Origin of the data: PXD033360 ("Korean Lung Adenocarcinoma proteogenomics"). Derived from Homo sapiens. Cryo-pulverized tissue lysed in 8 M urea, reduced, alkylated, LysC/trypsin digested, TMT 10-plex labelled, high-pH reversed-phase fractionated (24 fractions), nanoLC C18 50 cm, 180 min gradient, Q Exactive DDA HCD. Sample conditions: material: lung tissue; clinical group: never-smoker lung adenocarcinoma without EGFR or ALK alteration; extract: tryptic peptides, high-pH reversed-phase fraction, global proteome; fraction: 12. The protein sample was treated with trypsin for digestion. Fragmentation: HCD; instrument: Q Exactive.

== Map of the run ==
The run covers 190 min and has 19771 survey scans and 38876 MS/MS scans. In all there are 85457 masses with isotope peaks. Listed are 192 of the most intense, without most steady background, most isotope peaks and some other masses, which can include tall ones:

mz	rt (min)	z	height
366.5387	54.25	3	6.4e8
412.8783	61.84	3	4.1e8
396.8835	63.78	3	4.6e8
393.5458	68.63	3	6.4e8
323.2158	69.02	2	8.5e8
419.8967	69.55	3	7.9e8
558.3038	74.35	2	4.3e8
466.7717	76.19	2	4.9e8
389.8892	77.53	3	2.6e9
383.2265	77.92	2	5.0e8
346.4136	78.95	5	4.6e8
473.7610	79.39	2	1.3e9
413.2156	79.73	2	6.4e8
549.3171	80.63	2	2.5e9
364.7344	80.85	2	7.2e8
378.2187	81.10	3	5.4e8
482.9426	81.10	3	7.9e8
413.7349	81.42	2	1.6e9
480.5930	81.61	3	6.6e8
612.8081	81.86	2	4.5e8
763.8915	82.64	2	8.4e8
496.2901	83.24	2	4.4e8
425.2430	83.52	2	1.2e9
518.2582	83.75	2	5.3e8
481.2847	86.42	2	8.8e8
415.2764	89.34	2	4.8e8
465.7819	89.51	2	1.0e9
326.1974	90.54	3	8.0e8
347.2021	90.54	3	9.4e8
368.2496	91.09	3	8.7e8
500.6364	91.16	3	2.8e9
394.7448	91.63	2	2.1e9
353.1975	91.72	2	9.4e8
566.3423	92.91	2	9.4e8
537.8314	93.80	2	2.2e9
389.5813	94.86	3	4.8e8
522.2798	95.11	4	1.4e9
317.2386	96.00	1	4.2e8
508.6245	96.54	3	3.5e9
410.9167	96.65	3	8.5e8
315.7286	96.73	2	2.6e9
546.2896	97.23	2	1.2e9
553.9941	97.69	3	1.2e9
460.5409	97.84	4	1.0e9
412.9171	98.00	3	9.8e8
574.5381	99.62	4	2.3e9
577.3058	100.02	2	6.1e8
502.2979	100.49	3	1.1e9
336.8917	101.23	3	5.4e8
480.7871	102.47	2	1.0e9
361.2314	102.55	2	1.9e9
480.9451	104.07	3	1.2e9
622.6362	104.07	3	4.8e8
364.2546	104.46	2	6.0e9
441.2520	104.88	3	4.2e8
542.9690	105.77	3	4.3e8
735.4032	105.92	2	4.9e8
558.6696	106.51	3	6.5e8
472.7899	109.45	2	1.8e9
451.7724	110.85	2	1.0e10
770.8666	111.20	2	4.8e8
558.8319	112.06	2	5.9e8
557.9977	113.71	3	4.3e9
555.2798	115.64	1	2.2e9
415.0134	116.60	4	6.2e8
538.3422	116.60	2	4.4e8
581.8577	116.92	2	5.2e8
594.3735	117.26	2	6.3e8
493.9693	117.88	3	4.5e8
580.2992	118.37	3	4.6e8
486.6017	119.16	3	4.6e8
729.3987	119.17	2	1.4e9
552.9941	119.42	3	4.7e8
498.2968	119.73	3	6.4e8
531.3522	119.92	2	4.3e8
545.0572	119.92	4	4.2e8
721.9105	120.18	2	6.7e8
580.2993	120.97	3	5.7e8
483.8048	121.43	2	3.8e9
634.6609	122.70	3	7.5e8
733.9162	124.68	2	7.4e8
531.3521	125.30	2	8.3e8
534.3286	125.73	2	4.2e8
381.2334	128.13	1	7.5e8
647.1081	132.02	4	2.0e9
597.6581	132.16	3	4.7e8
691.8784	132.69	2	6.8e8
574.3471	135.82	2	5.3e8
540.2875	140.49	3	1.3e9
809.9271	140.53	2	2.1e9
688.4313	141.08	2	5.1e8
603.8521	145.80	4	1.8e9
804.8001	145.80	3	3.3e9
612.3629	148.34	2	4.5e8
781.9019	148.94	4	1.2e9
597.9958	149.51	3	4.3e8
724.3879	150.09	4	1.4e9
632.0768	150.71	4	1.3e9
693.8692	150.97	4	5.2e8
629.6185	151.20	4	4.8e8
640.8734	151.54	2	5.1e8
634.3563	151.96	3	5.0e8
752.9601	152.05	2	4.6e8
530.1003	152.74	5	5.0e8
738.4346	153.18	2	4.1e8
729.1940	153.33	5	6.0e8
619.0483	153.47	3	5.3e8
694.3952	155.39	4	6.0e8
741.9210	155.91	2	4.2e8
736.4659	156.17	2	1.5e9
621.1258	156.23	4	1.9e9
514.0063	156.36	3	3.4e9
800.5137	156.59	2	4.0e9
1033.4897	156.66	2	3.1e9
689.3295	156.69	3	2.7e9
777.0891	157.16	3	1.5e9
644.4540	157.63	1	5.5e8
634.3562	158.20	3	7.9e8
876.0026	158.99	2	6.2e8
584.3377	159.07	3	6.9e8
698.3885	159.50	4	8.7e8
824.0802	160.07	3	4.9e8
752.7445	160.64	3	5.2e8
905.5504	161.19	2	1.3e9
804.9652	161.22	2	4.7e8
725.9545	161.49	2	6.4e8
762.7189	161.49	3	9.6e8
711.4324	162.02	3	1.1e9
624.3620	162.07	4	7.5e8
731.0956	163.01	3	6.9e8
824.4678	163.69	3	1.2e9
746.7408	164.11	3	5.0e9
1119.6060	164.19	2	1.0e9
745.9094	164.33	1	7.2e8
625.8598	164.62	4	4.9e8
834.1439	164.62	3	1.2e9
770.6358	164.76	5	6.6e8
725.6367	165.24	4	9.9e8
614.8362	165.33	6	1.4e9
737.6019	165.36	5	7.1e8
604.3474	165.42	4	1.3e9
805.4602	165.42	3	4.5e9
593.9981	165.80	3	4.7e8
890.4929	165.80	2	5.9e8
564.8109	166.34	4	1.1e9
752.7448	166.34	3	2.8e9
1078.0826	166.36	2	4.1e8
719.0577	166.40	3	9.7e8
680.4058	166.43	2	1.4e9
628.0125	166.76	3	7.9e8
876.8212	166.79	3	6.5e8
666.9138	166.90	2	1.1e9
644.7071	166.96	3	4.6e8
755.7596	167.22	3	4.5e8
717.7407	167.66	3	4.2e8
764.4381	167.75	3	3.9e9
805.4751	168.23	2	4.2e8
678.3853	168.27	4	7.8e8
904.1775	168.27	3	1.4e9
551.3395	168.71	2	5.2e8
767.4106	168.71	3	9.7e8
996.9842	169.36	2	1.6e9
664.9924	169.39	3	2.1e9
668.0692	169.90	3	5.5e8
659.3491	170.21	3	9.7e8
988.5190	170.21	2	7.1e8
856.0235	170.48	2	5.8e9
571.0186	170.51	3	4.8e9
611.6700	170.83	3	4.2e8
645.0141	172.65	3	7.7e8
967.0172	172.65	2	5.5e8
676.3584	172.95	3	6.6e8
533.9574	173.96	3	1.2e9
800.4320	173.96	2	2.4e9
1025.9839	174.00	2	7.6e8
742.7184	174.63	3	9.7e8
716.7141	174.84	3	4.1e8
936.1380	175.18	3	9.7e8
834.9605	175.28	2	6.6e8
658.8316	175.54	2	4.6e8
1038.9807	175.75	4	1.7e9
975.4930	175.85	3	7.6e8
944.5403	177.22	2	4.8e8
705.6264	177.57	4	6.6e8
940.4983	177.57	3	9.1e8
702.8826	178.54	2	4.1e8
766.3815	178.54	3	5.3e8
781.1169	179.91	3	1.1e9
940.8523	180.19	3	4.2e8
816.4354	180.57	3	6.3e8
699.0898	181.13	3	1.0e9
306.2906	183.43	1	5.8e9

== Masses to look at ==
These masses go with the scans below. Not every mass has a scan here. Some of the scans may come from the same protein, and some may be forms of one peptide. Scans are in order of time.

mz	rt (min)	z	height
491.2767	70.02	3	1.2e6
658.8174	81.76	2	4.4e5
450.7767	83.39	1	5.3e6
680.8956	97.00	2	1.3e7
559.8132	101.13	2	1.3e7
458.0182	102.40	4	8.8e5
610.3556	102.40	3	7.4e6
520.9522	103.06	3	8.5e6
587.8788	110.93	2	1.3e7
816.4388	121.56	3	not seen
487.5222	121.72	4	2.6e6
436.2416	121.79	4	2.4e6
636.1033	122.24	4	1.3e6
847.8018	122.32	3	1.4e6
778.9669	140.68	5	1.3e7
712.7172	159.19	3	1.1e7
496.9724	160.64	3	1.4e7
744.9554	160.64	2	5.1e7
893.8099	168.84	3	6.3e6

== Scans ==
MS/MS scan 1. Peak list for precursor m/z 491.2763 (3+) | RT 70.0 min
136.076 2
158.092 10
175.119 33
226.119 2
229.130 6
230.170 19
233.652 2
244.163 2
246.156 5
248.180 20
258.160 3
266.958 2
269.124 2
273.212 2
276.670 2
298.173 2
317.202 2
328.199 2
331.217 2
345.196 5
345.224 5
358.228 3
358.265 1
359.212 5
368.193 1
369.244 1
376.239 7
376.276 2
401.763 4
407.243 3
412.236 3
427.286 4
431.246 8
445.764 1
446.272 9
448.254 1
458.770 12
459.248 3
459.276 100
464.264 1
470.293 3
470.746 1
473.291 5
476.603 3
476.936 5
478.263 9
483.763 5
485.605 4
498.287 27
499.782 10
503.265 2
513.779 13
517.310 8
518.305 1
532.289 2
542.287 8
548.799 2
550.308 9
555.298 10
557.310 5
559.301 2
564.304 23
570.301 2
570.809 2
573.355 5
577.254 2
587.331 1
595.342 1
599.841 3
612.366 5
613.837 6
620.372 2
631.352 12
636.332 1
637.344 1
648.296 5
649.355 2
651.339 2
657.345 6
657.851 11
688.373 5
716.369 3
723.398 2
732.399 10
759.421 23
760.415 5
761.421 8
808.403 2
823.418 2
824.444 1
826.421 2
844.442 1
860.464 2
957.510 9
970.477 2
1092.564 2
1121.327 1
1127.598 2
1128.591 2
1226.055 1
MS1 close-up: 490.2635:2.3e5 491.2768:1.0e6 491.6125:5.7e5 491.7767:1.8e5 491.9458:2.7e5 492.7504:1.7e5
Marked peaks:
* 175.119 = y1 +R
* 246.156 = y2 +A
* 345.224 = y3 +V
* 446.272 = y4 +T
* 517.310 = y5 +A
* 631.352 = y6 +N
* 732.399 = y7 +T
* 860.464 = y8 +Q
* 957.510 = y9 +P
* 557.310 = y10 2+ +R
* 359.212 = b1 +[+229.1629]-E
* 258.160 = b2 2+ +R
* 612.366 = b3 +P
* 478.263 = b6 2+ +QTN
* 513.779 = b7 2+ +A
* 1127.598 = b8 +T
* 564.304 = b8 2+
* 613.837 = b9 2+ +V
* 649.355 = b10 2+ +A
* 158.092 = y1-NH3
* 229.130 = y2-NH3
* 328.199 = y3-NH3
* 470.746 = y9-NH3 2+
* 548.799 = y10-NH3 2+
* 498.287 = b2-NH3
* 595.342 = b3-NH3
* 298.173 = b3-NH3 2+
* 723.398 = b4-NH3
* 824.444 = b5-NH3
* 412.236 = b5-H2O 2+
* 555.298 = b8-H2O 2+
* 331.217 = a1
* 485.605 = parent-NH3 3+
* 230.170 = tag ion
Ranking: {"[+229.1629]-ERPQTNATVAR": "99%"}
From: R3H and coiled-coil domain-containing protein 1 (R3HCC1, Q9Y3T6)

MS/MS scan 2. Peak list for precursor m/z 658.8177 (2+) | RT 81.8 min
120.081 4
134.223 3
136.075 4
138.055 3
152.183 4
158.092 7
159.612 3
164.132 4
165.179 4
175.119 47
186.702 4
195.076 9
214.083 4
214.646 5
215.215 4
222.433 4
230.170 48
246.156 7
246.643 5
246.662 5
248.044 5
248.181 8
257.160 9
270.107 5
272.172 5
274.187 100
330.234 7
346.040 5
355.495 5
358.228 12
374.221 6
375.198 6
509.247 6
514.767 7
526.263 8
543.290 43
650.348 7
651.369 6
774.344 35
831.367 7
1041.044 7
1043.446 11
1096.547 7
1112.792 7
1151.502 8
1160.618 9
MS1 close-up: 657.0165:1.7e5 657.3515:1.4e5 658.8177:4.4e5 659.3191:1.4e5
Marked peaks:
* 175.119 = y1 +R
* 274.187 = y2 +V
* 543.290 = y5 +GPD
* 358.228 = b1 +[+229.1629]-Q
* 774.344 = b5
* 831.367 = b6 +G
* 1043.446 = b8 +PD
* 158.092 = y1-NH3
* 257.160 = y2-NH3
* 526.263 = y5-NH3
* 330.234 = a1
* 270.107 = int DGP
* 230.170 = tag ion
Ranking: {"[+229.1629]-QEGDDGPDVR": "98%"}
From: Rap guanine nucleotide exchange factor 1 (RAPGEF1, Q13905)

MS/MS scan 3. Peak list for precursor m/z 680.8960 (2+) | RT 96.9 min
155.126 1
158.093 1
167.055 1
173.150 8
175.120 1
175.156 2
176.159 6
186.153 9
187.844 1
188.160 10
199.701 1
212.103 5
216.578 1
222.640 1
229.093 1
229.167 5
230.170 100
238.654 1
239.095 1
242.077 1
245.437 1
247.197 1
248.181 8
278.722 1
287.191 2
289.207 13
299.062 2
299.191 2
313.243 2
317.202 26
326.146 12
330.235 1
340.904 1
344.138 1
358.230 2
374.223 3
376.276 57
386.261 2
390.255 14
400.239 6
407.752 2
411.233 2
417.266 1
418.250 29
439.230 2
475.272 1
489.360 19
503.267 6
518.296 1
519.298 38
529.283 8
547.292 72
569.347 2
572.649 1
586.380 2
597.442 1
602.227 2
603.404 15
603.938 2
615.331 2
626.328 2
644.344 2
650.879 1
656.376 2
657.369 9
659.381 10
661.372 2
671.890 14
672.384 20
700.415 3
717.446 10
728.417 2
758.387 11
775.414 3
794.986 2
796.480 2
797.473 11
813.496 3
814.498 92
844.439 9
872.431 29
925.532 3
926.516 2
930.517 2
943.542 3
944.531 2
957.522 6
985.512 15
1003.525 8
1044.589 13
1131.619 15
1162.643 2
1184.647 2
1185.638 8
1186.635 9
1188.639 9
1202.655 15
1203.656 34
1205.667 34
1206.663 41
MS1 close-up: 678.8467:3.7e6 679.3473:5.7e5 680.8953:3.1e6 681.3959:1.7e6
Marked peaks:
* 376.276 = y1 +K[+229.1629]
* 489.360 = y2 +L
* 603.404 = y3 +N
* 717.446 = y4 +N
* 814.498 = y5 +P
* 407.752 = y5 2+
* 943.542 = y6 +E
* 1044.589 = y7 +T
* 317.202 = b1 +[+229.1629]-S
* 418.250 = b2 +T
* 547.292 = b3 +E
* 644.344 = b4 +P
* 758.387 = b5 +N
* 872.431 = b6 +N
* 985.512 = b7 +L
* 586.380 = y3-NH3
* 700.415 = y4-NH3
* 797.473 = y5-NH3
* 925.532 = y6-H2O
* 926.516 = y6-NH3
* 400.239 = b2-H2O
* 529.283 = b3-H2O
* 626.328 = b4-H2O
* 289.207 = a1
* 390.255 = a2
* 519.298 = a3
* 844.439 = a6
* 957.522 = a7
* 671.890 = parent-H2O 2+
* 672.384 = parent-NH3 2+
* 212.103 = int PN
* 229.093 = int NN
* 326.146 = int PNN
* 439.230 = int PNNL
* 230.170 = tag ion
Ranking: {"[+229.1629]-STEPNNLK[+229.1629]": "99%"}
From: Large ribosomal subunit protein eL28 (RPL28, P46779)

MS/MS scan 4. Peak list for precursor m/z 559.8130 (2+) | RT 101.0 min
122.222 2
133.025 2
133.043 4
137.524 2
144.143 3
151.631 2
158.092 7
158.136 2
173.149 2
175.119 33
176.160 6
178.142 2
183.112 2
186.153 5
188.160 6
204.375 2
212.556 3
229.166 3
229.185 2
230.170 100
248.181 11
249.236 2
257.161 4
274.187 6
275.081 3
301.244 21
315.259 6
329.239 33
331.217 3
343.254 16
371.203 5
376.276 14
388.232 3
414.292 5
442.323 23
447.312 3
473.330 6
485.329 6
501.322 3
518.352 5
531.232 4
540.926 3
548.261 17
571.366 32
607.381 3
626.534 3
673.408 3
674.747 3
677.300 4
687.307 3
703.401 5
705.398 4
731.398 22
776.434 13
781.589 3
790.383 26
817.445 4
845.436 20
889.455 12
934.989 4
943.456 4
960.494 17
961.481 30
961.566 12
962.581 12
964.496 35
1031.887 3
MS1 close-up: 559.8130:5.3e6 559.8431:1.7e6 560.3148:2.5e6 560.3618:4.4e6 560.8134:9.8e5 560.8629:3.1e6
Marked peaks:
* 175.119 = y1 +R
* 274.187 = y2 +V
* 388.232 = y3 +N
* 548.261 = y4 +C[+57.0215]
* 677.300 = y5 +E
* 790.383 = y6 +I
* 329.239 = b1 +[+229.1629]-V
* 442.323 = b2 +I
* 571.366 = b3 +E
* 731.398 = b4 +C[+57.0215]
* 845.436 = b5 +N
* 158.092 = y1-NH3
* 257.161 = y2-NH3
* 371.203 = y3-NH3
* 531.232 = y4-NH3
* 301.244 = a1
* 703.401 = a4
* 817.445 = a5
* 133.043 = imm. C(cam)
* 230.170 = tag ion
Ranking: {"[+229.1629]-VIEC[+57.0215]NVR": "99%"}
From: Multifunctional protein CAD (CAD, P27708)

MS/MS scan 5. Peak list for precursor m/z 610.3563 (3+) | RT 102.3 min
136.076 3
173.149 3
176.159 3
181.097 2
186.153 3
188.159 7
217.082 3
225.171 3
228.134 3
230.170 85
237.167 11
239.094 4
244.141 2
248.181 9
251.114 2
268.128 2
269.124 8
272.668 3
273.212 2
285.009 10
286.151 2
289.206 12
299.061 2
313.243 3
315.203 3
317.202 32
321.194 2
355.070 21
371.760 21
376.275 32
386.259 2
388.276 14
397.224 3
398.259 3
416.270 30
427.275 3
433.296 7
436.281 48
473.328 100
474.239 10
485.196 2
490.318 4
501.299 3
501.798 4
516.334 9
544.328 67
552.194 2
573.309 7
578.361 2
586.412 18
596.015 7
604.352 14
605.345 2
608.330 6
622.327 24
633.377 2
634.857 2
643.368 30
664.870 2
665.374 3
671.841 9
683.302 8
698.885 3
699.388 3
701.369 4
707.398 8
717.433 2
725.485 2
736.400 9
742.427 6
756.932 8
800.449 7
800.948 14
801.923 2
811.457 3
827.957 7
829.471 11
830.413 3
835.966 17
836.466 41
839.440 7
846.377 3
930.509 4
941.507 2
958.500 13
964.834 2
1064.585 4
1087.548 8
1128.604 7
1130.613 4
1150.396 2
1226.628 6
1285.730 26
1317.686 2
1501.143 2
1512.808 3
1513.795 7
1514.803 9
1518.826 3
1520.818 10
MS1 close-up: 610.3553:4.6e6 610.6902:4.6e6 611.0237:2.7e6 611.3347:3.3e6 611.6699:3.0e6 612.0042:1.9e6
Marked peaks:
* 376.275 = y1 +K[+229.1629]
* 473.328 = y2 +P
* 237.167 = y2 2+
* 586.412 = y3 +I
* 371.760 = y4 2+ +R
* 436.281 = y5 2+ +E
* 1285.730 = y9
* 643.368 = y9 2+
* 707.398 = y10 2+ +Q
* 756.932 = y11 2+ +V
* 317.202 = b1 +[+229.1629]-S
* 416.270 = b2 +V
* 544.328 = b3 +Q
* 742.427 = b5 +PT
* 958.500 = b7 +SE
* 1087.548 = b8 +E
* 622.327 = b9 2+ +R
* 725.485 = y4-NH3
* 427.275 = y5-H2O 2+
* 634.857 = y9-NH3 2+
* 698.885 = y10-NH3 2+
* 398.259 = b2-H2O
* 811.457 = b6-H2O
* 1226.628 = b9-NH3
* 289.206 = a1
* 388.276 = a2
* 516.334 = a3
* 930.509 = a7
* 604.352 = parent-H2O 3+
* 217.082 = int SE
* 228.134 = int VQ
* 286.151 = int ER
* 230.170 = tag ion
* 699.388 = y10-NH3 2+ iso1
Ranking: {"[+229.1629]-SVQPTSEERIPK[+229.1629]": "99%"}
From: Septin-9 (SEPTIN9, Q9UHD8)

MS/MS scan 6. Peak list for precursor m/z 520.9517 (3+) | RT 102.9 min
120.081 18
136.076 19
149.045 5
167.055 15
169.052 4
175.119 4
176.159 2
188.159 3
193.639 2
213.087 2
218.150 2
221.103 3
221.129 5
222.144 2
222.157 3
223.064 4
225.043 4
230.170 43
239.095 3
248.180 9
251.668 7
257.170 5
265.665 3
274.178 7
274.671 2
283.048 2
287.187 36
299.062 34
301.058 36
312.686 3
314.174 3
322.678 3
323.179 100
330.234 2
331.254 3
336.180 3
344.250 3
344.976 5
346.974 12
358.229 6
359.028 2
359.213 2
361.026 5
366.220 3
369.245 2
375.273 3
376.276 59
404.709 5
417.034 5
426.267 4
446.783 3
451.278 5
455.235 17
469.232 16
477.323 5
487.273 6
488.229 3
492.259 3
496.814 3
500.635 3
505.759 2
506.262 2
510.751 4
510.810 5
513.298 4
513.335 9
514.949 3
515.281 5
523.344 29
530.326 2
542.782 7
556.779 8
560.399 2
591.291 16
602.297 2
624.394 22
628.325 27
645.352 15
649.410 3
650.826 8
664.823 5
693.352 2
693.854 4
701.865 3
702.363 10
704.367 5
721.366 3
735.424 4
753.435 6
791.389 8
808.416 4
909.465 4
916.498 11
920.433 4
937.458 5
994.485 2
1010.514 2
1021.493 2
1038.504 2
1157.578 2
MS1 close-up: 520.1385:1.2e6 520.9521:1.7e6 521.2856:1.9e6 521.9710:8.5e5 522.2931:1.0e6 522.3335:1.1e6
Marked peaks:
* 376.276 = y1 +K[+229.1629]
* 523.344 = y2 +F
* 624.394 = y3 +T
* 753.435 = y4 +E
* 916.498 = y5 +Y
* 193.639 = b1 2+ +[+229.1629]-R
* 530.326 = b3 +GS
* 265.665 = b3 2+
* 645.352 = b4 +D
* 323.179 = b4 2+
* 808.416 = b5 +Y
* 404.709 = b5 2+
* 937.458 = b6 +E
* 469.232 = b6 2+
* 1038.504 = b7 +T
* 735.424 = y4-H2O
* 1157.578 = y8-H2O
* 426.267 = b2-NH3
* 513.298 = b3-NH3
* 628.325 = b4-NH3
* 314.174 = b4-H2O 2+
* 791.389 = b5-NH3
* 920.433 = b6-NH3
* 510.751 = b7-H2O 2+
* 909.465 = a6
* 1010.514 = a7
* 514.949 = parent-H2O 3+
* 515.281 = parent-NH3 3+
* 120.081 = imm. F
* 136.076 = imm. Y
* 230.170 = tag ion
Ranking: {"[+229.1629]-RGSDYETFK[+229.1629]": "99%"}
From: All-trans-retinol 13,14-reductase (RETSAT, Q6NUM9)

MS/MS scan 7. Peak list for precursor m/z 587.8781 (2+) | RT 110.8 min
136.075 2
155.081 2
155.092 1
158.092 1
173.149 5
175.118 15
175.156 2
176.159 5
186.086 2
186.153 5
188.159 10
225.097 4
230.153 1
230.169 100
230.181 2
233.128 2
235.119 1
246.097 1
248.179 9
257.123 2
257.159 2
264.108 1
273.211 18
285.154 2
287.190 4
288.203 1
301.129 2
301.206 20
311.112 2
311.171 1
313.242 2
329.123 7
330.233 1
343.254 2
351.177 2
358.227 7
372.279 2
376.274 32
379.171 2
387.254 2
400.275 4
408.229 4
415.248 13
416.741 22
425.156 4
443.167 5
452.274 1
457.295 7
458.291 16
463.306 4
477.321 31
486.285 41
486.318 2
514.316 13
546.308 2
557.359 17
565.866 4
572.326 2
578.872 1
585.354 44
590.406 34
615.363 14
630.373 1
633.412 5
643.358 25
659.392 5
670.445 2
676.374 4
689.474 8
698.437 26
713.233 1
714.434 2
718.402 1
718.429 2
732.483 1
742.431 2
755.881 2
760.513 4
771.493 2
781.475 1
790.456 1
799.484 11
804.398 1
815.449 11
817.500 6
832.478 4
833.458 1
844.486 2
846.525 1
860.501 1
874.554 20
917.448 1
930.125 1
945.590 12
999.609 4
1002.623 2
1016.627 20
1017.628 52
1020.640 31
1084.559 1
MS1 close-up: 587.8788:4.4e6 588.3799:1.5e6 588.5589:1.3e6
Marked peaks:
* 376.274 = y1 +K[+229.1629]
* 477.321 = y2 +T
* 590.406 = y3 +L
* 689.474 = y4 +V
* 760.513 = y5 +A
* 874.554 = y7 +GG
* 301.206 = b1 +[+229.1629]-A
* 358.227 = b2 +G
* 415.248 = b3 +G
* 486.285 = b4 +A
* 585.354 = b5 +V
* 698.437 = b6 +L
* 799.484 = b7 +T
* 781.475 = b7-H2O
* 273.211 = a1
* 330.233 = a2
* 387.254 = a3
* 458.291 = a4
* 557.359 = a5
* 670.445 = a6
* 771.493 = a7
* 578.872 = parent-H2O 2+
* 186.086 = int GGA
* 285.154 = int GGAV
* 230.169 = tag ion
Ranking: {"[+229.1629]-AGGAVLTK[+229.1629]": "90%"}
From: All-trans-retinol 13,14-reductase (RETSAT, Q6NUM9)

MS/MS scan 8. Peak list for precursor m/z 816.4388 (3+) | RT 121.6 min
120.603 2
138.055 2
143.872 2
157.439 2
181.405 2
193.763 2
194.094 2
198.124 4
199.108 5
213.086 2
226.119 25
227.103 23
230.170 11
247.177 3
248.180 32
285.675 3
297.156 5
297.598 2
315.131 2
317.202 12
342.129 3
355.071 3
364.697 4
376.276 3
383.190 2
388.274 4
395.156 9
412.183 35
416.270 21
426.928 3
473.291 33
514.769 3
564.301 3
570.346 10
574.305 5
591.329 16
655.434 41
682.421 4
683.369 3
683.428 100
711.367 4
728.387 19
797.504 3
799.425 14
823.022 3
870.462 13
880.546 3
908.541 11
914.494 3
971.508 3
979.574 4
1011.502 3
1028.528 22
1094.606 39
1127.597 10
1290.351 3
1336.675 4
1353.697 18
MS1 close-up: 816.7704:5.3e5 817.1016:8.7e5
Marked peaks: no assignments
Ranking: no confident match

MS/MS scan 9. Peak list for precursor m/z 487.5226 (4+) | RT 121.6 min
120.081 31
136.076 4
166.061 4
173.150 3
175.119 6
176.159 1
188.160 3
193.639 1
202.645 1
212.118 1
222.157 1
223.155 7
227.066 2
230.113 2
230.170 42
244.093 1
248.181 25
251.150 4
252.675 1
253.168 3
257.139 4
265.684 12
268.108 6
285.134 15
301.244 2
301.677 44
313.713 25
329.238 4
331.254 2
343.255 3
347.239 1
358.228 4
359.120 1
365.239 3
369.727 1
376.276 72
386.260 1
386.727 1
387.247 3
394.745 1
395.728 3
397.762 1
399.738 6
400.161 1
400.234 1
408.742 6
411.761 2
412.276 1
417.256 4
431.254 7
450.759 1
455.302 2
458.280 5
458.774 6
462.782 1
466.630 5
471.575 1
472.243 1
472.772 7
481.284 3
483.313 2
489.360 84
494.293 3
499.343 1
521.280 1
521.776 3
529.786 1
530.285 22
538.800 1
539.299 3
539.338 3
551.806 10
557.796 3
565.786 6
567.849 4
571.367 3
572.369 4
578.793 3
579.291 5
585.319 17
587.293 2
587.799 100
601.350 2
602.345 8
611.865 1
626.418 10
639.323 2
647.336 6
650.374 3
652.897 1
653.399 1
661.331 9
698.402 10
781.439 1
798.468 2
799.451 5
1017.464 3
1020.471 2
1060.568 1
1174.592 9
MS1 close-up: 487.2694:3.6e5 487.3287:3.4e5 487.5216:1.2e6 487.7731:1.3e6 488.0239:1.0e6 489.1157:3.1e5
Marked peaks:
* 376.276 = y1 +K[+229.1629]
* 489.360 = y2 +L
* 626.418 = y3 +H
* 313.713 = y3 2+
* 387.247 = y4 2+ +F
* 193.639 = b1 2+ +[+229.1629]-R
* 602.345 = b3 +TD
* 301.677 = b3 2+
* 408.742 = b5 2+ +LT
* 472.772 = b6 2+ +Q
* 530.285 = b7 2+ +D
* 1174.592 = b8 +D
* 587.799 = b8 2+
* 661.331 = b9 2+ +F
* 557.796 = y7-NH3 2+
* 585.319 = b3-NH3
* 698.402 = b4-NH3
* 798.468 = b5-H2O
* 799.451 = b5-NH3
* 399.738 = b5-H2O 2+
* 521.776 = b7-NH3 2+
* 578.793 = b8-H2O 2+
* 579.291 = b8-NH3 2+
* 223.155 = int HL-CO
* 230.113 = int TQ
* 244.093 = int QD
* 251.150 = int HL
* 257.139 = int FH-CO
* 285.134 = int FH
* 359.120 = int QDD
* 400.161 = int DFH
* 120.081 = imm. F
* 230.170 = tag ion
Ranking: {"[+229.1629]-RTDLTQDDFHLK[+229.1629]": "99%"}
From: Protein SAAL1 (SAAL1, Q96ER3)

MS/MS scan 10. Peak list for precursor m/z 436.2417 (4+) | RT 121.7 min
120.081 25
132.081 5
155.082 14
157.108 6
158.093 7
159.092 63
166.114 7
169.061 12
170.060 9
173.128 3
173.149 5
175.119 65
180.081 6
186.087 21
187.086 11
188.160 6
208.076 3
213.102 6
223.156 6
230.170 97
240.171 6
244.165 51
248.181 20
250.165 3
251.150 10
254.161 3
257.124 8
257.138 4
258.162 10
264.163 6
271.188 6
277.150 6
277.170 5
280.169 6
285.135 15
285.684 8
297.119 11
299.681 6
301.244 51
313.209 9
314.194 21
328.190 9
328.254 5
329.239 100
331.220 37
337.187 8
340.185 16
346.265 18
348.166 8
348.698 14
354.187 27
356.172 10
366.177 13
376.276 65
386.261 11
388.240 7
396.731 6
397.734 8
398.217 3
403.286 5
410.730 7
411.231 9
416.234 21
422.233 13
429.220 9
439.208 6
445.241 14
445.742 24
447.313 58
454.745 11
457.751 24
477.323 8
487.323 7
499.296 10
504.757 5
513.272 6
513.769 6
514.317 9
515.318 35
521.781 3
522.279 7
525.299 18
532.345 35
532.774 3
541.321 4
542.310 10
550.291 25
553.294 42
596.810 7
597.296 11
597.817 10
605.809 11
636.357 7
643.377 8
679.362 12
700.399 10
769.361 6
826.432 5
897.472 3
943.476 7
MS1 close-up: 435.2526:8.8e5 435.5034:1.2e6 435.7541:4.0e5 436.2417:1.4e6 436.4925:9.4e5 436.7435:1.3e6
Marked peaks:
* 175.119 = y1 +R
* 331.220 = y2 +R
* 166.114 = y2 2+
* 280.169 = y4 2+ +LD
* 348.698 = y5 2+ +H
* 422.233 = y6 2+ +F
* 457.751 = y7 2+ +A
* 521.781 = y8 2+ +Q
* 550.291 = y9 2+ +G
* 329.239 = b1 +[+229.1629]-V
* 515.318 = b2 +W
* 643.377 = b3 +Q
* 700.399 = b4 +G
* 157.108 = y1-H2O
* 158.093 = y1-NH3
* 313.209 = y2-H2O
* 314.194 = y2-NH3
* 429.220 = y3-NH3
* 541.321 = y4-H2O
* 542.310 = y4-NH3
* 679.362 = y5-NH3
* 340.185 = y5-NH3 2+
* 826.432 = y6-NH3
* 897.472 = y7-NH3
* 513.272 = y8-NH3 2+
* 605.809 = y10-NH3 2+
* 301.244 = a1
* 487.323 = a2
* 257.124 = int GQA
* 356.172 = int AFH
* 366.177 = int HLD
* 398.217 = int FHL
* 522.279 = int HLDR
* 120.081 = imm. F
* 159.092 = imm. W
* 230.170 = tag ion
* 513.769 = y8-NH3 2+ iso1
Ranking: {"[+229.1629]-VWQGQAFHLDRR": "99%"}
From: Inner nuclear membrane protein Man1 (LEMD3, Q9Y2U8)

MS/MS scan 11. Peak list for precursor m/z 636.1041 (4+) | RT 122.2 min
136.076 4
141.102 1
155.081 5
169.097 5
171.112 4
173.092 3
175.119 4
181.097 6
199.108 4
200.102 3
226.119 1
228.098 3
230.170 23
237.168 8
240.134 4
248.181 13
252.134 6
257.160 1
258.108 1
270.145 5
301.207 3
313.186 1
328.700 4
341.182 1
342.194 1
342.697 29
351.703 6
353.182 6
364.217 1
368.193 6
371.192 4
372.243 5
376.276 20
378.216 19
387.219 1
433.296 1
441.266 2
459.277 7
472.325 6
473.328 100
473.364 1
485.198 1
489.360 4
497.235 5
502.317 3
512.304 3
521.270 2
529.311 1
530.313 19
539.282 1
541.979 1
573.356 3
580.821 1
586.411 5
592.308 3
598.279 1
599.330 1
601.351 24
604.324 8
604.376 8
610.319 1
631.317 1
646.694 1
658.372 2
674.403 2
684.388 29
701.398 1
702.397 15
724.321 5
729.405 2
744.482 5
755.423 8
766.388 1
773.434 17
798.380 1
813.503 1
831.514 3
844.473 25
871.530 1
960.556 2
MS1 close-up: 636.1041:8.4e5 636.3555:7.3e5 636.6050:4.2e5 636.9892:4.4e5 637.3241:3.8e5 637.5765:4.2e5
Marked peaks:
* 376.276 = y1 +K[+229.1629]
* 473.328 = y2 +P
* 237.168 = y2 2+
* 586.411 = y3 +I
* 744.482 = y5 +GT
* 831.514 = y6 +S
* 960.556 = y7 +E
* 301.207 = b1 +[+229.1629]-A
* 372.243 = b2 +A
* 459.277 = b3 +S
* 530.313 = b4 +A
* 601.351 = b5 +A
* 702.397 = b6 +T
* 773.434 = b7 +A
* 844.473 = b8 +A
* 813.503 = y6-H2O
* 441.266 = b3-H2O
* 512.304 = b4-H2O
* 684.388 = b6-H2O
* 755.423 = b7-H2O
* 502.317 = a4
* 573.356 = a5
* 674.403 = a6
* 141.102 = int AP-CO
* 155.081 = int AT-H2O
* 169.097 = int AP
* 171.112 = int PT-CO
* 173.092 = int AT
* 181.097 = int PT-H2O
* 199.108 = int PT
* 200.102 = int AQ
* 240.134 = int AAP
* 252.134 = int APT-H2O
* 258.108 = int QE
* 270.145 = int APT
* 341.182 = int TAAP
* 368.193 = int PAAQ
* 371.192 = int PTAT
* 497.235 = int PAAQE
* 539.282 = int PTATPA
* 230.170 = tag ion
Ranking: {"[+229.1629]-AASAATAAPTATPAAQESGTIPK[+229.1629]": "99%"}
From: Alkyldihydroxyacetonephosphate synthase, peroxisomal (AGPS, O00116)

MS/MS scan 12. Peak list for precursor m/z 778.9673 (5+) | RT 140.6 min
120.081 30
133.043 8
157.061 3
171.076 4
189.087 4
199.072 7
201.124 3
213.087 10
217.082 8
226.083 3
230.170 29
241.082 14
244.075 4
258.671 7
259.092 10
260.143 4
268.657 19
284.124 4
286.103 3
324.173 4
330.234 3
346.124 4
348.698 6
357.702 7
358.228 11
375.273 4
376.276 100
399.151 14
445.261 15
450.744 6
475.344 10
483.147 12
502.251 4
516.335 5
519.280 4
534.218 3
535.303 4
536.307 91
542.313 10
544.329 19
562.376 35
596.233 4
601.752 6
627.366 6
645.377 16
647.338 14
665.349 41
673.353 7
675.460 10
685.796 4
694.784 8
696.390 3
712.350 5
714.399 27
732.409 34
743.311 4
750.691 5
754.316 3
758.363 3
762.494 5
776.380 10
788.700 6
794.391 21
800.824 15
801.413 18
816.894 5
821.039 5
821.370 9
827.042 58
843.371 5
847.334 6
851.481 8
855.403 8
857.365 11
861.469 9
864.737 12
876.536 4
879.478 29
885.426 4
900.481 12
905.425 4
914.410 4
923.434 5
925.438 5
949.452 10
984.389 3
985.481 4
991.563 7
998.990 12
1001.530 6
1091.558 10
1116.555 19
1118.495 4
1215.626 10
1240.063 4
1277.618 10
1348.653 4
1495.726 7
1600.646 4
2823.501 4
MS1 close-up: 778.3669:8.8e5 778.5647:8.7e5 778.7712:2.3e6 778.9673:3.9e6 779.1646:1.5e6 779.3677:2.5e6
Marked peaks:
* 376.276 = y1 +K[+229.1629]
* 536.307 = y2 +C[+57.0215]
* 268.657 = y2 2+
* 665.349 = y3 +E
* 794.391 = y4 +E
* 923.434 = y5 +E
* 358.228 = b1 +[+229.1629]-Q
* 445.261 = b2 +S
* 544.329 = b3 +V
* 645.377 = b4 +T
* 732.409 = b5 +S
* 879.478 = b6 +F
* 1091.558 = b8 +PD
* 1277.618 = b10 +AD
* 1348.653 = b11 +A
* 1495.726 = b12 +F
* 816.894 = b13 2+ +H
* 885.426 = b14 2+ +H
* 949.452 = b15 2+ +Q
* 998.990 = b16 2+ +V
* 788.700 = b19 3+ +HDD
* 1240.063 = b20 2+ +D
* 827.042 = b20 3+
* 864.737 = b21 3+ +L
* 519.280 = y2-NH3
* 260.143 = y2-NH3 2+
* 647.338 = y3-H2O
* 324.173 = y3-H2O 2+
* 776.380 = y4-H2O
* 905.425 = y5-H2O
* 627.366 = b4-H2O
* 714.399 = b5-H2O
* 861.469 = b6-H2O
* 330.234 = a1
* 516.335 = a3
* 851.481 = a6
* 171.076 = int TS-H2O
* 189.087 = int TS
* 199.072 = int SE-H2O
* 201.124 = int VT
* 213.087 = int PD
* 217.082 = int SE
* 241.082 = int EE-H2O
* 259.092 = int EE
* 284.124 = int PDA
* 346.124 = int SEE
* 399.151 = int PDAD
* 483.147 = int HDDD
* 502.251 = int HHQV
* 120.081 = imm. F
* 133.043 = imm. C(cam)
* 230.170 = tag ion
Ranking: {"[+229.1629]-QSVTSFPDADAFHHQVHDDDLLSSSEEEC[+57.0215]K[+229.1629] isolated at M+2": "99%"}
From: Emerin (EMD, P50402)

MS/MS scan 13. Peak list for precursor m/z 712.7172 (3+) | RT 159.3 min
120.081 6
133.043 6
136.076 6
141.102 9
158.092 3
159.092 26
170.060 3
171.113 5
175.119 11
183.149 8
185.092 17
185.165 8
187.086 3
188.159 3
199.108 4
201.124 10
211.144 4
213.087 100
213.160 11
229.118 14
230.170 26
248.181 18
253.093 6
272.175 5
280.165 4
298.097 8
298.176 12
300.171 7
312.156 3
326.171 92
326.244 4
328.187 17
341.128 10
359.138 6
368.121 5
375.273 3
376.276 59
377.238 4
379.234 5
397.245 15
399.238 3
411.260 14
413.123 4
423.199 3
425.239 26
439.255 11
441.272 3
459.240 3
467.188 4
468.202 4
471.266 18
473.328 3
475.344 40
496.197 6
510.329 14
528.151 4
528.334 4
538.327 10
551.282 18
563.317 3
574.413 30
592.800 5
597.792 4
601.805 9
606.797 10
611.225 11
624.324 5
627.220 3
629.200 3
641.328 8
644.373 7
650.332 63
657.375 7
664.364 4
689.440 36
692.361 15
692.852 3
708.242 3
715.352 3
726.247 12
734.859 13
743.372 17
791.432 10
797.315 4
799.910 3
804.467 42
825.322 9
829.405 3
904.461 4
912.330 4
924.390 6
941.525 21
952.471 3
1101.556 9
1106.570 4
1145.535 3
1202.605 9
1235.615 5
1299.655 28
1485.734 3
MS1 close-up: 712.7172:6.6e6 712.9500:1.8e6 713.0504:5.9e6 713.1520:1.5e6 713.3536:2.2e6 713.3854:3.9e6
Marked peaks:
* 376.276 = y1 +K[+229.1629]
* 475.344 = y2 +V
* 574.413 = y3 +V
* 689.440 = y4 +D
* 804.467 = y5 +D
* 941.525 = y6 +H
* 471.266 = y6 2+
* 1101.556 = y7 +C[+57.0215]
* 551.282 = y7 2+
* 1202.605 = y8 +T
* 601.805 = y8 2+
* 1299.655 = y9 +P
* 650.332 = y9 2+
* 1485.734 = y10 +W
* 743.372 = y10 2+
* 799.910 = y11 2+ +L
* 211.144 = b2 +IP
* 326.171 = b3 +D
* 439.255 = b4 +I
* 538.327 = b5 +V
* 592.800 = y8-H2O 2+
* 641.328 = y9-H2O 2+
* 734.859 = y10-NH3 2+
* 715.352 = b12-H2O 2+
* 183.149 = a2
* 298.176 = a3
* 411.260 = a4
* 510.329 = a5
* 171.113 = int PT-CO
* 185.092 = int PD-CO
* 185.165 = int IV-CO
* 199.108 = int PT
* 201.124 = int DI-CO
* 213.087 = int PD
* 213.160 = int IV
* 229.118 = int DI
* 253.093 = int HD
* 272.175 = int LW-CO
* 298.097 = int C[+57.0215]H
* 300.171 = int LW
* 326.244 = int IVL
* 328.187 = int DIV
* 341.128 = int PTC[+57.0215]-H2O
* 359.138 = int PTC[+57.0215]
* 368.121 = int HDD
* 399.238 = int VLW
* 413.123 = int C[+57.0215]HD
* 425.239 = int PDIV
* 441.272 = int DIVL
* 467.188 = int HDDV
* 496.197 = int PTC[+57.0215]H
* 528.151 = int C[+57.0215]HDD
* 611.225 = int PTC[+57.0215]HD
* 726.247 = int PTC[+57.0215]HDD
* 133.043 = imm. C(cam)
* 159.092 = imm. W
* 230.170 = tag ion
Ranking: {"IPDIVLWPTC[+57.0215]HDDVVK[+229.1629]": "99%"}
From: Alkyldihydroxyacetonephosphate synthase, peroxisomal (AGPS, O00116)

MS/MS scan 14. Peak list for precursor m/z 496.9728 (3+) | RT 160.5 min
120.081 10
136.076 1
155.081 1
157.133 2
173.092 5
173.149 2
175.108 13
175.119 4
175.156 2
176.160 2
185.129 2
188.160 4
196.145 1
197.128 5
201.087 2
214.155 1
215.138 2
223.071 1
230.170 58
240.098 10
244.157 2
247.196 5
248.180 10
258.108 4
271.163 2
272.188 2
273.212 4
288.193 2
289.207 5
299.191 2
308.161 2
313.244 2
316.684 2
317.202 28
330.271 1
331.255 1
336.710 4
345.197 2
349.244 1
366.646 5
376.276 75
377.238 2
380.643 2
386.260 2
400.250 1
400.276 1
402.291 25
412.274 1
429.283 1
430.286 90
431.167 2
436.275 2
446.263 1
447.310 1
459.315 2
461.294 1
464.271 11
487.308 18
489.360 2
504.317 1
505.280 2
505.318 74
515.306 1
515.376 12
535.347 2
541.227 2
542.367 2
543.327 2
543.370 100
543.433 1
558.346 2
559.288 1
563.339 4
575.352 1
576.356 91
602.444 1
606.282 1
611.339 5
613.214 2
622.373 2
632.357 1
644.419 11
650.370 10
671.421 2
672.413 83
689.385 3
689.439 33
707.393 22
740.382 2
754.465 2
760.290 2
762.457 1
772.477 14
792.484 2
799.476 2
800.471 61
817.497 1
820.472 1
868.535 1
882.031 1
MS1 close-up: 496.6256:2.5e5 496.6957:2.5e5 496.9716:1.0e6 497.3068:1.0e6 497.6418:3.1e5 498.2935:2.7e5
Marked peaks:
* 376.276 = y1 +K[+229.1629]
* 505.318 = y2 +E
* 576.356 = y3 +A
* 689.439 = y4 +L
* 817.497 = y5 +Q
* 317.202 = b1 +[+229.1629]-S
* 430.286 = b2 +I
* 543.370 = b3 +L
* 672.413 = b4 +E
* 800.471 = b5 +Q
* 487.308 = y2-H2O
* 244.157 = y2-H2O 2+
* 558.346 = y3-H2O
* 336.710 = y4-NH3 2+
* 400.250 = y5-H2O 2+
* 412.274 = b2-H2O
* 289.207 = a1
* 402.291 = a2
* 515.376 = a3
* 644.419 = a4
* 772.477 = a5
* 157.133 = int LA-CO
* 173.092 = int AE-CO
* 185.129 = int LA
* 201.087 = int AE
* 240.098 = int EQ-H2O
* 258.108 = int EQ
* 230.170 = tag ion
Ranking: {"[+229.1629]-SILEQLAEK[+229.1629]": "99%"}
From: Multifunctional protein CAD (CAD, P27708)

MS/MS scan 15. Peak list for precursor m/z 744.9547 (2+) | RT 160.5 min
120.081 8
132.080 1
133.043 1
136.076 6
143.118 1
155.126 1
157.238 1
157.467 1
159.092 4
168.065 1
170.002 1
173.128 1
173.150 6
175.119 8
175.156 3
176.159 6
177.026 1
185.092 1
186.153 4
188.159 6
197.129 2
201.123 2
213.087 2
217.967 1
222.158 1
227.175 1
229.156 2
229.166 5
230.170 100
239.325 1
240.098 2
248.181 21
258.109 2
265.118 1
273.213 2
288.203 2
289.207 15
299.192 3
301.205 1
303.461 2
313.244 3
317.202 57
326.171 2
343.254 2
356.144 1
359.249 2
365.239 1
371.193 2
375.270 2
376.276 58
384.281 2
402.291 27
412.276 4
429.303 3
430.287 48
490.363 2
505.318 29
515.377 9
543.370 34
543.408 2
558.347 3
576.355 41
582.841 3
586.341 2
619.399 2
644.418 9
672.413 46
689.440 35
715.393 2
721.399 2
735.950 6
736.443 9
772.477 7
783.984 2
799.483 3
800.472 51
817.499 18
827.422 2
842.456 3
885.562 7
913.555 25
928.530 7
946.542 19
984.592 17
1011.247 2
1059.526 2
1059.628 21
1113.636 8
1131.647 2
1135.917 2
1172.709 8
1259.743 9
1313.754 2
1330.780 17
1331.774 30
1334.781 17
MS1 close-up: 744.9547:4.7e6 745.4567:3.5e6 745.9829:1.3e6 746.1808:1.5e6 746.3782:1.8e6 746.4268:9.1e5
The same neutral mass as scan 14, at another charge and at about the same time. The peaks in common include that scan's b3, b4, b5, y1, y2, y3, y4 and y5.
Marked peaks:
* 376.276 = y1 +K[+229.1629]
* 505.318 = y2 +E
* 576.355 = y3 +A
* 689.440 = y4 +L
* 817.499 = y5 +Q
* 946.542 = y6 +E
* 1059.628 = y7 +L
* 1172.709 = y8 +I
* 317.202 = b1 +[+229.1629]-S
* 430.287 = b2 +I
* 543.370 = b3 +L
* 672.413 = b4 +E
* 800.472 = b5 +Q
* 913.555 = b6 +L
* 984.592 = b7 +A
* 1113.636 = b8 +E
* 359.249 = y1-NH3
* 558.347 = y3-H2O
* 799.483 = y5-H2O
* 928.530 = y6-H2O
* 412.276 = b2-H2O
* 289.207 = a1
* 402.291 = a2
* 515.377 = a3
* 644.418 = a4
* 772.477 = a5
* 885.562 = a6
* 735.950 = parent-H2O 2+
* 736.443 = parent-NH3 2+
* 227.175 = int IL
* 240.098 = int EQ-H2O
* 258.109 = int EQ
* 371.193 = int LEQ
* 230.170 = tag ion
Ranking: {"[+229.1629]-SILEQLAEK[+229.1629]": "99%"}
From: Multifunctional protein CAD (CAD, P27708)

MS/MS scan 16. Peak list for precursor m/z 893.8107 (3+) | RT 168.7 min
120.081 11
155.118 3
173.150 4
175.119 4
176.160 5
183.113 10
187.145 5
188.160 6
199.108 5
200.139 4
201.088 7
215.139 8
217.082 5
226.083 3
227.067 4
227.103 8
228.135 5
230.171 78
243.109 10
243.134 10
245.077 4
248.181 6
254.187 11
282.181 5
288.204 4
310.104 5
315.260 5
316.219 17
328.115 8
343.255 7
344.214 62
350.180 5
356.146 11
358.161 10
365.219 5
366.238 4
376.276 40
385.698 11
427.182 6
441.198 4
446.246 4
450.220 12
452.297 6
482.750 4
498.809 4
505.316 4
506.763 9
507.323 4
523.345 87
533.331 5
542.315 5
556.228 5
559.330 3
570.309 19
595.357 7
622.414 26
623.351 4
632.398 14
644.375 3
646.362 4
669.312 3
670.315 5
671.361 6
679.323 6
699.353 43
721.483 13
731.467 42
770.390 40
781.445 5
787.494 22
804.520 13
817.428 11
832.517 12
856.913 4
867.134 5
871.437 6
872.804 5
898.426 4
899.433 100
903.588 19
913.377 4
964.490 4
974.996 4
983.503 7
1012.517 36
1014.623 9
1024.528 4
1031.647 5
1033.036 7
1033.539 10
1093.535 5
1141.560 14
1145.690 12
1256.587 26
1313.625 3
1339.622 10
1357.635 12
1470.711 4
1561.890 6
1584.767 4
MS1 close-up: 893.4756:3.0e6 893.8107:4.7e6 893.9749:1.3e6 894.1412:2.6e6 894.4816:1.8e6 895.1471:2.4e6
Marked peaks:
* 376.276 = y1 +K[+229.1629]
* 523.345 = y2 +F
* 622.414 = y3 +V
* 721.483 = y4 +V
* 344.214 = b1 +[+229.1629]-N
* 570.309 = b3 +PE
* 699.353 = b4 +E
* 770.390 = b5 +A
* 899.433 = b6 +E
* 1012.517 = b7 +L
* 1141.560 = b8 +E
* 1256.587 = b9 +D
* 1357.635 = b10 +T
* 1470.711 = b11 +L
* 1584.767 = b12 +N
* 804.520 = y5-CH4SO
* 903.588 = y6-CH4SO
* 1031.647 = y7-CH4SO
* 1145.690 = y8-CH4SO
* 1339.622 = b10-H2O
* 316.219 = a1
* 542.315 = a3
* 671.361 = a4
* 871.437 = a6
* 187.145 = int TL-CO
* 199.108 = int PE-CO
* 200.139 = int LN-CO
* 201.088 = int EA
* 215.139 = int TL
* 217.082 = int DT
* 227.067 = int ED-H2O
* 227.103 = int PE
* 228.135 = int LN
* 243.109 = int NQ
* 243.134 = int EL
* 245.077 = int ED
* 356.146 = int PEE
* 358.161 = int LED
* 427.182 = int PEEA
* 556.228 = int PEEAE
* 669.312 = int PEEAEL
* 120.081 = imm. F
* 230.171 = tag ion
Ranking: {"[+229.1629]-NPEEAELEDTLNQVM[+15.9949]VVFK[+229.1629]": "90%"}
From: Cullin-1 (CUL1, Q13616)

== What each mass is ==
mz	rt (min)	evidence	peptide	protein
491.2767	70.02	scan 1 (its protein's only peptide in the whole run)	[+229.1629]-ERPQTNATVAR	R3HCC1 (rests on one peptide)
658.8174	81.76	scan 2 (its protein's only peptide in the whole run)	[+229.1629]-QEGDDGPDVR	RAPGEF1 (rests on one peptide)
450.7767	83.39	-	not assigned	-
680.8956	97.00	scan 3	[+229.1629]-STEPNNLK[+229.1629]	RPL28
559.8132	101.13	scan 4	[+229.1629]-VIEC[+57.0215]NVR	CAD
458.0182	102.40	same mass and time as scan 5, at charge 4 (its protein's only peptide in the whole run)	[+229.1629]-SVQPTSEERIPK[+229.1629]	SEPTIN9 (rests on one peptide)
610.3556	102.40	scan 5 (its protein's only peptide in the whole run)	[+229.1629]-SVQPTSEERIPK[+229.1629]	SEPTIN9 (rests on one peptide)
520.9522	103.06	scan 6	[+229.1629]-RGSDYETFK[+229.1629]	RETSAT
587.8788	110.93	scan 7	[+229.1629]-AGGAVLTK[+229.1629]	RETSAT
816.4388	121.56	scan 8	not assigned	-
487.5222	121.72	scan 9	[+229.1629]-RTDLTQDDFHLK[+229.1629]	SAAL1
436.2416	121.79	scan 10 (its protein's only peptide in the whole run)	[+229.1629]-VWQGQAFHLDRR	LEMD3 (rests on one peptide)
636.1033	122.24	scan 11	[+229.1629]-AASAATAAPTATPAAQESGTIPK[+229.1629]	AGPS
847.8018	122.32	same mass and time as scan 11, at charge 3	[+229.1629]-AASAATAAPTATPAAQESGTIPK[+229.1629]	AGPS
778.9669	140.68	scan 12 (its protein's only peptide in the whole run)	[+229.1629]-QSVTSFPDADAFHHQVHDDDLLSSSEEEC[+57.0215]K[+229.1629] isolated at M+2	EMD (rests on one peptide)
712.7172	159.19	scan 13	IPDIVLWPTC[+57.0215]HDDVVK[+229.1629]	AGPS
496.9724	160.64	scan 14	[+229.1629]-SILEQLAEK[+229.1629]	CAD
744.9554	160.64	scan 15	[+229.1629]-SILEQLAEK[+229.1629]	CAD
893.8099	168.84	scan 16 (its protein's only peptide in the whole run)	[+229.1629]-NPEEAELEDTLNQVM[+15.9949]VVFK[+229.1629]	CUL1 (rests on one peptide)

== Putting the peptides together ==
- Scans 4, 14 and 15: 2 peptides of Multifunctional protein CAD (CAD, P27708). These scans cover residues 1212-1218 and 1379-1387 of its 2225 residues.
- Scans 6 and 7: 2 peptides of All-trans-retinol 13,14-reductase (RETSAT, Q6NUM9). These scans cover residues 310-317 and 482-490 of its 610 residues.
- Scans 11 and 13: 2 peptides of Alkyldihydroxyacetonephosphate synthase, peroxisomal (AGPS, O00116). These scans cover residues 63-85 and 205-220 of its 658 residues.